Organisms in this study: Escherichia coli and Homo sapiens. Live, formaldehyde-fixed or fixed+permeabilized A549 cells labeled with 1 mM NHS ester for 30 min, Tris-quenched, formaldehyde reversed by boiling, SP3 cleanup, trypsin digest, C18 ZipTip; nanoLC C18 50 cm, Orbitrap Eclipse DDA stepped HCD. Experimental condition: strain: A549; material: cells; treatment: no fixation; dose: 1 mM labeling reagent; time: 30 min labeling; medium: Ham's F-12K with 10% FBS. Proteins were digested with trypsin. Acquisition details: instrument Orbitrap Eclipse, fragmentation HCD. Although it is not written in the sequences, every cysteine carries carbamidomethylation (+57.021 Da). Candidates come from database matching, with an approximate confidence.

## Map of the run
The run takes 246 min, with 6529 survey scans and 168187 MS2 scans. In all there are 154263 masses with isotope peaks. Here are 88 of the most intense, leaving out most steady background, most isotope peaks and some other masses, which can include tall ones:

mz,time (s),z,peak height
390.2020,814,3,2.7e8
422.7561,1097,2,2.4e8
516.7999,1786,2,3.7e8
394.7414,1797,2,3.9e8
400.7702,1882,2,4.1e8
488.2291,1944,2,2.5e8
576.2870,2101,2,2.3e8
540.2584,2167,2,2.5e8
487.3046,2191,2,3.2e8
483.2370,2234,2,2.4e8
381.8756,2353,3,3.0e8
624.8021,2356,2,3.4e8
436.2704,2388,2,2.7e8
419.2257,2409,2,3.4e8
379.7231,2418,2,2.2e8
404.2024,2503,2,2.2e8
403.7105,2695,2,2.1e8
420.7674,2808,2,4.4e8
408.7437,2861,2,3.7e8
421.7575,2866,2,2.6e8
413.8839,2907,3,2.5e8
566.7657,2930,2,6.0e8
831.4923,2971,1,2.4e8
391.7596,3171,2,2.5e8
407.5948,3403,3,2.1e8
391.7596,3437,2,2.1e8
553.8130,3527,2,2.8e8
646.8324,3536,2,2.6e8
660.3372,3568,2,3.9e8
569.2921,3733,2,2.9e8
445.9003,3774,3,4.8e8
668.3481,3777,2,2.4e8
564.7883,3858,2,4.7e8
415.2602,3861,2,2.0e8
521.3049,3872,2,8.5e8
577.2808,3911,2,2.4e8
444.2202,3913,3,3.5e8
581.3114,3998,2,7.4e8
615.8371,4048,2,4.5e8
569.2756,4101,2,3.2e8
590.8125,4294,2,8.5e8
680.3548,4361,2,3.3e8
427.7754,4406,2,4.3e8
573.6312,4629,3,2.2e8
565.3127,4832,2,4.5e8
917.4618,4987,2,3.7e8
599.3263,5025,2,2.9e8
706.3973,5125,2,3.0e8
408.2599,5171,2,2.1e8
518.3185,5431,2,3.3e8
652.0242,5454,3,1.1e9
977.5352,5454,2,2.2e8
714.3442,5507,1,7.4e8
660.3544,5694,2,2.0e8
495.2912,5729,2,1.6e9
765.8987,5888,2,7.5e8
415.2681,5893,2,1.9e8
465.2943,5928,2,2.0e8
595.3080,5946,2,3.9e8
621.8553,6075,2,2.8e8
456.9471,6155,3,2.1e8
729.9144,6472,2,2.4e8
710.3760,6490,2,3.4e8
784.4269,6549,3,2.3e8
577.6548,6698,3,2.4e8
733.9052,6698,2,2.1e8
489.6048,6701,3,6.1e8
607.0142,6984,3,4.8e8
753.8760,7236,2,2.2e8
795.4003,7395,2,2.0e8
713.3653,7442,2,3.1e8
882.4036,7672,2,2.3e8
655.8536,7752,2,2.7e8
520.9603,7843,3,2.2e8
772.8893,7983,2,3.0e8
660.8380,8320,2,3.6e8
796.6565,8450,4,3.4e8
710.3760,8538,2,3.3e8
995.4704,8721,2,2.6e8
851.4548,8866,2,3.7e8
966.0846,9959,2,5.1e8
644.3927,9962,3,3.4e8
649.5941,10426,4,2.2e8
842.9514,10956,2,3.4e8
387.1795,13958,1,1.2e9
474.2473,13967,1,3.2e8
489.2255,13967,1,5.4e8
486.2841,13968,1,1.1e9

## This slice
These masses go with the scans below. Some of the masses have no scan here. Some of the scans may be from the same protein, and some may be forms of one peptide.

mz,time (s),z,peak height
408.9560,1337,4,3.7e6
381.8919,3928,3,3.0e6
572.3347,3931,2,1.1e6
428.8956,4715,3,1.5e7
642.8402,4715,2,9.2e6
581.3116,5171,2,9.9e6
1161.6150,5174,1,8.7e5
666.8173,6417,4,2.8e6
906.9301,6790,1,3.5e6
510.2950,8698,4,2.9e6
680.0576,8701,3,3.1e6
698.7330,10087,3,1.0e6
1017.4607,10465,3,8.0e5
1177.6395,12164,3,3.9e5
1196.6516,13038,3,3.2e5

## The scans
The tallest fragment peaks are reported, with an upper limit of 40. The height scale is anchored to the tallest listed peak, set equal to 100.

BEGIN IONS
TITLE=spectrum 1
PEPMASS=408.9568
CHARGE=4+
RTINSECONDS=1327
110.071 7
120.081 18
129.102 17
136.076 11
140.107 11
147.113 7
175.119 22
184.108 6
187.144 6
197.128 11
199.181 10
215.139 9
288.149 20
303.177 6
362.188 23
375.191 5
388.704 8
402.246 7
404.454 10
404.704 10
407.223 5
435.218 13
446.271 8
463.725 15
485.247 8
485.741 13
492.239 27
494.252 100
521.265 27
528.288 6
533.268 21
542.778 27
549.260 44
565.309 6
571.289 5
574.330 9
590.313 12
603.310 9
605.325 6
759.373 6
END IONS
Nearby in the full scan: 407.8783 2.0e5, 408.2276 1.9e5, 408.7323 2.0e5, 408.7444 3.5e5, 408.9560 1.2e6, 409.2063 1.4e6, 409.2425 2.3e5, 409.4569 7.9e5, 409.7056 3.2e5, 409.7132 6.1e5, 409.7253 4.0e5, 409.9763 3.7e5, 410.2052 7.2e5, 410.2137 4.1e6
Peak labels: none made
Possible sequences: no confident match

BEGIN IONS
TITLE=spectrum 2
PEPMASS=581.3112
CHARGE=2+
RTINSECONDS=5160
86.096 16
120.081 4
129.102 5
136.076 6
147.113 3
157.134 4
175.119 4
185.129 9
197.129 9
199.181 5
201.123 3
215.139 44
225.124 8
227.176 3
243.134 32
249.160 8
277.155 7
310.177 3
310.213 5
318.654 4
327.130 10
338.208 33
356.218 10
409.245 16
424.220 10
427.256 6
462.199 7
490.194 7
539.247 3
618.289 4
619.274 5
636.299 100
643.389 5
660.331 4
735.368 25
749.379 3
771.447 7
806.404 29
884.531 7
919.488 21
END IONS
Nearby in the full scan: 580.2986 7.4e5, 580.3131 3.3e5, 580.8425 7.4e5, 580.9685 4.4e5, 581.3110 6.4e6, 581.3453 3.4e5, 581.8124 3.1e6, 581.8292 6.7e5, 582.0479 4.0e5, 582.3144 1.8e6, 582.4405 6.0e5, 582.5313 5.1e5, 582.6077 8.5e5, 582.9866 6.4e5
Peak labels:
86.096 imm(L/I)
129.102 y1-H2O
136.076 imm(Y)
147.113 y1
157.134 internal LA-CO
185.129 internal LA
197.129 internal VP
199.181 internal LL-CO
215.139 a2
225.124 b2-H2O
227.176 internal LL
243.134 b2
310.177 y2
318.654 y5 2+
327.130 internal PDN
338.208 b3-H2O
356.218 b3
409.245 b4-H2O
424.220 y3
427.256 b4
490.194 internal PDNY
539.247 y4
618.289 y5-H2O
619.274 y5-NH3
636.299 y5
735.368 y6
806.404 y7
919.488 y8
Possible sequences: {"ELLAVPDNYK": "almost certain, 99%"}

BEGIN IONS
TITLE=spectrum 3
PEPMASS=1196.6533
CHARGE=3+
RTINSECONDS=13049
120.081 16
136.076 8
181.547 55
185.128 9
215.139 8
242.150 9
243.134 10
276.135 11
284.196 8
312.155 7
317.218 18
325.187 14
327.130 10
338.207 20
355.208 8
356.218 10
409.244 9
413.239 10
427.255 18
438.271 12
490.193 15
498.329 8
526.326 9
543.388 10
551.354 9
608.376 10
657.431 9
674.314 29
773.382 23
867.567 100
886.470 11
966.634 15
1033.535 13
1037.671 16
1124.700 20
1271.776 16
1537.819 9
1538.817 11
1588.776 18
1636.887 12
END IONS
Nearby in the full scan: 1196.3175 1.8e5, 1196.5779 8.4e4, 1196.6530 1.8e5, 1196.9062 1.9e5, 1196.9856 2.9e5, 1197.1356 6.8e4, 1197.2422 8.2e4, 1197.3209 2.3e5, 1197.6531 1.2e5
Peak labels:
120.081 imm(F)
136.076 imm(Y)
185.128 internal LA
215.139 a2
242.150 internal LQ
243.134 b2
276.135 internal QF
284.196 internal K[+56.0262]V
312.155 internal VPD
317.218 y3
325.187 internal PLN
327.130 internal PDN
338.207 b3-H2O
356.218 b3
409.244 b4-H2O
427.255 b4
438.271 internal PLNL
490.193 internal PDNY
498.329 a5
526.326 b5
543.388 y5
551.354 internal PLNLI
608.376 internal PLNLIG
657.431 y6
674.314 internal PDNYK[+56.0262]
773.382 internal PDNYK[+56.0262]V
867.567 y8
966.634 y9
1037.671 y10
1124.700 y11
1271.776 y12
Possible sequences: {"ELLAVPDNYK[+56.0262]VIFLQGGGCGQFSAVPLNLIGLK isolated at M+1": "about even, 40%"}

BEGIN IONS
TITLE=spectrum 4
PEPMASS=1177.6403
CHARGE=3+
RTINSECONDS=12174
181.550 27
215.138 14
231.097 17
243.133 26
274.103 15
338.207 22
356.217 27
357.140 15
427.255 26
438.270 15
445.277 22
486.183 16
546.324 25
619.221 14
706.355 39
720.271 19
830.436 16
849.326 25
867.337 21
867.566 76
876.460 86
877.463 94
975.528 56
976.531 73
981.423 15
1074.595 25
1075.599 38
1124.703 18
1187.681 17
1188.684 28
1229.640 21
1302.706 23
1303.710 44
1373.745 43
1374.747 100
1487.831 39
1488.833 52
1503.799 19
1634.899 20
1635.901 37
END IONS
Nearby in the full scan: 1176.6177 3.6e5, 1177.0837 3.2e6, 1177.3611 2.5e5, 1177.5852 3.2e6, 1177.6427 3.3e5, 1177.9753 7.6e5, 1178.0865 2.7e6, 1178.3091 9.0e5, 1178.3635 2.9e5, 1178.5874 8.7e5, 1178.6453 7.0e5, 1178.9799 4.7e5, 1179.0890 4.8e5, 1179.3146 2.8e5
Against scan 2, this peptide measures about 2369.29 Da heavier. Recurring here: scan 2's b2, b3 and b4.
Peak labels:
215.138 a2
243.133 b2
338.207 b3-H2O
356.217 b3
427.255 b4
867.566 y8
1124.703 y11
1635.901 y31-H2O 2+
Possible sequences: {"ELLAVPDNYKVIFLQGGGCGQFSAVPLNLIGLK": "about even, 60%"}

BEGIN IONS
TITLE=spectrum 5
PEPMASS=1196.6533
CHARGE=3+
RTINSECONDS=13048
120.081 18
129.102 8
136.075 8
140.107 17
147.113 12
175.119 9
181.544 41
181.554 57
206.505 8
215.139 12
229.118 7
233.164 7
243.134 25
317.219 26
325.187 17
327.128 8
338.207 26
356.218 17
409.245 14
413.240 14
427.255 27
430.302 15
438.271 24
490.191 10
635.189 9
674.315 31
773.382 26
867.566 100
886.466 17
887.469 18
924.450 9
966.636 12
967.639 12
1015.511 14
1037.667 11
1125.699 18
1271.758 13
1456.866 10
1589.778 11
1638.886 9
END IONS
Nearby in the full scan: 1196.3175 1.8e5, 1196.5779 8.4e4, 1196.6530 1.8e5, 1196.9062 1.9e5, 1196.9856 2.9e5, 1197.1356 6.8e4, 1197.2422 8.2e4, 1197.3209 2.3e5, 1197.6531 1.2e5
Peak labels:
120.081 imm(F)
129.102 y1-H2O
136.075 imm(Y)
147.113 y1
215.139 a2
243.134 b2
317.219 y3
325.187 internal PLN
327.128 internal PDN
338.207 b3-H2O
356.218 b3
409.245 b4-H2O
427.255 b4
430.302 y4
438.271 internal PLNL
490.191 internal PDNY
674.315 internal PDNYK[+56.0262]
773.382 internal PDNYK[+56.0262]V
867.566 y8
966.636 y9
967.639 y9 iso1
1015.511 b9
1037.667 y10
Possible sequences: {"ELLAVPDNYK[+56.0262]VIFLQGGGCGQFSAVPLNLIGLK isolated at M+1": "about even, 40%"}

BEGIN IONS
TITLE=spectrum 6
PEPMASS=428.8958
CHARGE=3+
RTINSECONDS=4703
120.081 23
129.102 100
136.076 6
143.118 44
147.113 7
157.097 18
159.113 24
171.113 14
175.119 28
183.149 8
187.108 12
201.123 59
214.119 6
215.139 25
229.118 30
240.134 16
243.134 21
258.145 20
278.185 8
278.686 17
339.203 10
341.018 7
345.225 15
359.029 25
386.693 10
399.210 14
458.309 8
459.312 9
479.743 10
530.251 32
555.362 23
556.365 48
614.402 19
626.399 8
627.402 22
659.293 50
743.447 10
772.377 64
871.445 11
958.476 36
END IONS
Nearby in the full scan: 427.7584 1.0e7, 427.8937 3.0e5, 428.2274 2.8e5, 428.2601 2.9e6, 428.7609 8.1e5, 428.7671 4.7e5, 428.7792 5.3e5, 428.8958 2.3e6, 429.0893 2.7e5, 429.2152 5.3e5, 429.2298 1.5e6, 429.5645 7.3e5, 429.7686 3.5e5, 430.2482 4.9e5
Peak labels:
129.102 a2
143.118 internal GI-CO
157.097 b2
159.113 internal SV-CO
171.113 internal GI
175.119 y1
187.108 internal SV
201.123 internal IS
214.119 b3
215.139 internal LE-CO
240.134 internal GIS-H2O
243.134 internal LE
258.145 internal GIS
386.693 y6 2+
399.210 y3
479.743 y8 2+
530.251 y4
659.293 y5
772.377 y6
871.445 y7
958.476 y8
Possible sequences: {"GVGISVLEMSHR": "almost certain, 99%"}

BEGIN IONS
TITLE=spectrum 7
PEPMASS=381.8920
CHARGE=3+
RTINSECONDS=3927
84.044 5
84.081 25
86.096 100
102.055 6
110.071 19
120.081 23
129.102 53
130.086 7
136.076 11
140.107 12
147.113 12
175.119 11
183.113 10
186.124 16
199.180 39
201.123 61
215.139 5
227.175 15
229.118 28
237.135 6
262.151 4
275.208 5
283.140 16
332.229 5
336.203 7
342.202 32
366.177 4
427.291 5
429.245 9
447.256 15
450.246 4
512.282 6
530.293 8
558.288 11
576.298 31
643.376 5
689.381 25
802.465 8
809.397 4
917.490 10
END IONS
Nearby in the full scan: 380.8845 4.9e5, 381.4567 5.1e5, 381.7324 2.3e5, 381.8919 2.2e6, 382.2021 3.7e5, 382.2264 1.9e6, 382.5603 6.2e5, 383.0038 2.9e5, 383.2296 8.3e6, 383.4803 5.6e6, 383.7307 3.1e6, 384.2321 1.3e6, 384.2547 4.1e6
Peak labels:
84.044 imm(E-H2O)
84.081 imm(K-NH3)
86.096 imm(L/I)
102.055 imm(E)
129.102 y1-H2O
130.086 y1-NH3
147.113 y1
186.124 internal KG
199.180 a2
201.123 internal LD-CO
227.175 b2
229.118 internal LD
342.202 b3
450.246 y8-H2O 2+
558.288 y5-H2O
576.298 y5
689.381 y6
802.465 y7
917.490 y8
Possible sequences: {"LLDLLKGDEK": "almost certain, 99%"}

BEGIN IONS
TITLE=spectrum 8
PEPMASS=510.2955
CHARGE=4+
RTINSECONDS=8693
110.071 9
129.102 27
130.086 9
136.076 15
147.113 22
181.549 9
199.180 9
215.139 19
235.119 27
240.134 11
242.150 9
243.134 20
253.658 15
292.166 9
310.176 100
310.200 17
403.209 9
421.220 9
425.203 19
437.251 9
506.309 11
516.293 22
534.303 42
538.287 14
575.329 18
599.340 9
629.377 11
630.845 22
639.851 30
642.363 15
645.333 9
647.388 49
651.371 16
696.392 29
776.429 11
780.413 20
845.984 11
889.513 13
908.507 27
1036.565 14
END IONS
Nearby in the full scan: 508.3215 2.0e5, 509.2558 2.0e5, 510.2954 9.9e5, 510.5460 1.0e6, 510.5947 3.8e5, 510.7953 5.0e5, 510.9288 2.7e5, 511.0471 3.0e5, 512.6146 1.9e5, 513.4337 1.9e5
Peak labels:
110.071 imm(H)
129.102 y1-H2O
130.086 y1-NH3
136.076 imm(Y)
147.113 y1
215.139 internal LE-CO
235.119 internal PH
242.150 internal IQ
243.134 internal LE
292.166 y2-H2O
310.176 y2
421.220 internal PHSV
425.203 y3
437.251 internal HSVL
506.309 a5
516.293 b5-H2O
534.303 b5
538.287 y4
575.329 y9 2+
629.377 b6-H2O
630.845 y10-H2O 2+
639.851 y10 2+
642.363 y16 3+
647.388 b6
651.371 y5
696.392 y11 2+
780.413 y6
845.984 y14 2+
889.513 b8
908.507 y7
1036.565 y8
Possible sequences: {"LPHSVLLEIQKELLDYK": "almost certain, 99%"}

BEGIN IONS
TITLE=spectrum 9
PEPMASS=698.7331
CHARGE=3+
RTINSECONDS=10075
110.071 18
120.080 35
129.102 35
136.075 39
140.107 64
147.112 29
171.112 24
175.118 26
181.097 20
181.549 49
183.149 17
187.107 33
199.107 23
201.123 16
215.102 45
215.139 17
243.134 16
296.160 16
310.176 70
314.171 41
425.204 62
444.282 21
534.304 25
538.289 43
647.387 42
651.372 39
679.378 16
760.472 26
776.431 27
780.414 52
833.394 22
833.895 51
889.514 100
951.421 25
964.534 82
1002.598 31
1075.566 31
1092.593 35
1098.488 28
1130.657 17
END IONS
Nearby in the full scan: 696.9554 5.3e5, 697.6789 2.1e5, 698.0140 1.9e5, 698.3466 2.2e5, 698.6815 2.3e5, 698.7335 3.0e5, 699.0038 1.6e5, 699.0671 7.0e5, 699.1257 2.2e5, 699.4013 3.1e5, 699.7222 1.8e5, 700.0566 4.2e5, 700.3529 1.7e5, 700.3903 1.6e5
Against scan 8, the neutral mass is about 56.02 Da heavier. Recurring here: that scan's b6, b8, y1, y2, y3, y4, y5 and y6. Shifted by that mass: that scan's y7 to 964.534, y8 to 1092.593.
Peak labels:
110.071 imm(H)
129.102 y1-H2O
136.075 imm(Y)
147.112 y1
183.149 a2
187.107 internal SV
215.139 internal LE-CO
243.134 internal LE
296.160 internal K[+56.0262]E-H2O
310.176 y2
314.171 internal K[+56.0262]E
425.204 y3
534.304 b5
538.289 y4
647.387 b6
651.372 y5
760.472 b7
780.414 y6
889.514 b8
964.534 y7
1002.598 b9
1075.566 y8-NH3
1092.593 y8
1130.657 b10
Possible sequences: {"LPHSVLLEIQK[+56.0262]ELLDYK": "highly likely, 90%"}

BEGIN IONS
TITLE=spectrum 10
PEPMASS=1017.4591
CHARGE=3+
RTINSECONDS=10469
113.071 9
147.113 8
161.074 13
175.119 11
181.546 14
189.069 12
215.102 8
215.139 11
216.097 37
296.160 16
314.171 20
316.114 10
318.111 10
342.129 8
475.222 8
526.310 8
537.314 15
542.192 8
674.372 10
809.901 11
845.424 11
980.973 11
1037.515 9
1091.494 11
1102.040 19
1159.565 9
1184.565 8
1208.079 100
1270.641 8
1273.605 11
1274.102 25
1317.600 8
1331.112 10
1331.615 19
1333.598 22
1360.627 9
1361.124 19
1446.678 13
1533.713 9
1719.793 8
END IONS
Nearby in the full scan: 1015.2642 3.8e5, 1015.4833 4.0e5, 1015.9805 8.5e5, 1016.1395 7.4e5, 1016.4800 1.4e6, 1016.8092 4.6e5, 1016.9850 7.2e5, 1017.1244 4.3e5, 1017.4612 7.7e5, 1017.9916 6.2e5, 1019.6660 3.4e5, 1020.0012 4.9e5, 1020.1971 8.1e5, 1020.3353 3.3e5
Peak labels:
161.074 a2
175.119 y1
189.069 b2
316.114 internal EAD
318.111 b3
342.129 internal PDE
809.901 y13 2+
980.973 y16 2+
1037.515 y17 2+
1102.040 y18 2+
1208.079 y20 2+
1273.605 y21 2+
1274.102 y21 2+ iso1
1331.112 y22 2+
1331.615 y22 2+ iso1
Possible sequences: {"GMEADMPDEINIDELLELESEEERSR isolated at M+1": "highly likely, 90%"}

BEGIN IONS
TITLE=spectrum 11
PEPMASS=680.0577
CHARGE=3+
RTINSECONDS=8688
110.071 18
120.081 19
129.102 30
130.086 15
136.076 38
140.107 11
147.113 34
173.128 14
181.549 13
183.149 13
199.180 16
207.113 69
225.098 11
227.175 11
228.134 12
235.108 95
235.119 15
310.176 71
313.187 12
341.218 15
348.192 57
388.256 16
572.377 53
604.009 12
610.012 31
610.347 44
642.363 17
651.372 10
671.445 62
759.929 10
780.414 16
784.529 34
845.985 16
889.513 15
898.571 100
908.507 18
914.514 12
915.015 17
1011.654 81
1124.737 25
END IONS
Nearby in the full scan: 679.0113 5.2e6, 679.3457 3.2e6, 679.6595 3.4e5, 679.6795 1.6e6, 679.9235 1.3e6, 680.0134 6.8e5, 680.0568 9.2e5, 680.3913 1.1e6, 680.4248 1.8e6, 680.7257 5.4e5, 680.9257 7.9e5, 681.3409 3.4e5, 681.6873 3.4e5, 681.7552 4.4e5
Same neutral mass as scan 8, in a different charge state and at about the same time. Shared peaks include that scan's b8, y1, y2, y5, y6, y7, y14 2+ and y16 3+.
Peak labels:
110.071 imm(H)
129.102 y1-H2O
130.086 y1-NH3
136.076 imm(Y)
147.113 y1
183.149 a2
310.176 y2
610.012 y15 3+
610.347 y15 3+ iso1
642.363 y16 3+
651.372 y5
780.414 y6
845.985 y14 2+
889.513 b8
908.507 y7
914.514 y15 2+
915.015 y15 2+ iso1
Possible sequences: {"LPHSVLLEIQKELLDYK": "almost certain, 99%"}

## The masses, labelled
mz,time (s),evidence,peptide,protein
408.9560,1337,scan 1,not assigned,-
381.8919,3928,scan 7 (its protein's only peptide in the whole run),LLDLLKGDEK,ODAD3 (rests on one peptide)
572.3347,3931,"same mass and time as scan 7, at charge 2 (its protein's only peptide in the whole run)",LLDLLKGDEK,ODAD3 (rests on one peptide)
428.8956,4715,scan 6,GVGISVLEMSHR,PSAT1
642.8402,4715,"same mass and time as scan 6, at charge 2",GVGISVLEMSHR,PSAT1
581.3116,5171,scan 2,ELLAVPDNYK,PSAT1
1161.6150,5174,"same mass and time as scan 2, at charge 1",ELLAVPDNYK,PSAT1
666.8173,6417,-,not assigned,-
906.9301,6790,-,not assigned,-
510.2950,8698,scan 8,LPHSVLLEIQKELLDYK,PSAT1
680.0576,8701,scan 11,LPHSVLLEIQKELLDYK,PSAT1
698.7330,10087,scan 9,LPHSVLLEIQK[+56.0262]ELLDYK,PSAT1
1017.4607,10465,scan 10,GMEADMPDEINIDELLELESEEERSR isolated at M+1,PPP1R14A
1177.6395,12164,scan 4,ELLAVPDNYKVIFLQGGGCGQFSAVPLNLIGLK (uncertain),"PSAT1, if the peptide is right"
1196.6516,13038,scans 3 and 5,ELLAVPDNYK[+56.0262]VIFLQGGGCGQFSAVPLNLIGLK isolated at M+1 (only a guess),"PSAT1, if the peptide is right"

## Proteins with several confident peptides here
- Scans 2, 6, 8, 9 and 11: 3 peptides of Phosphoserine aminotransferase (PSAT1, Q9Y617). These scans cover residues 17-45 and 62-71 of its 370 residues. Scans 3, 4 and 5 may belong here too.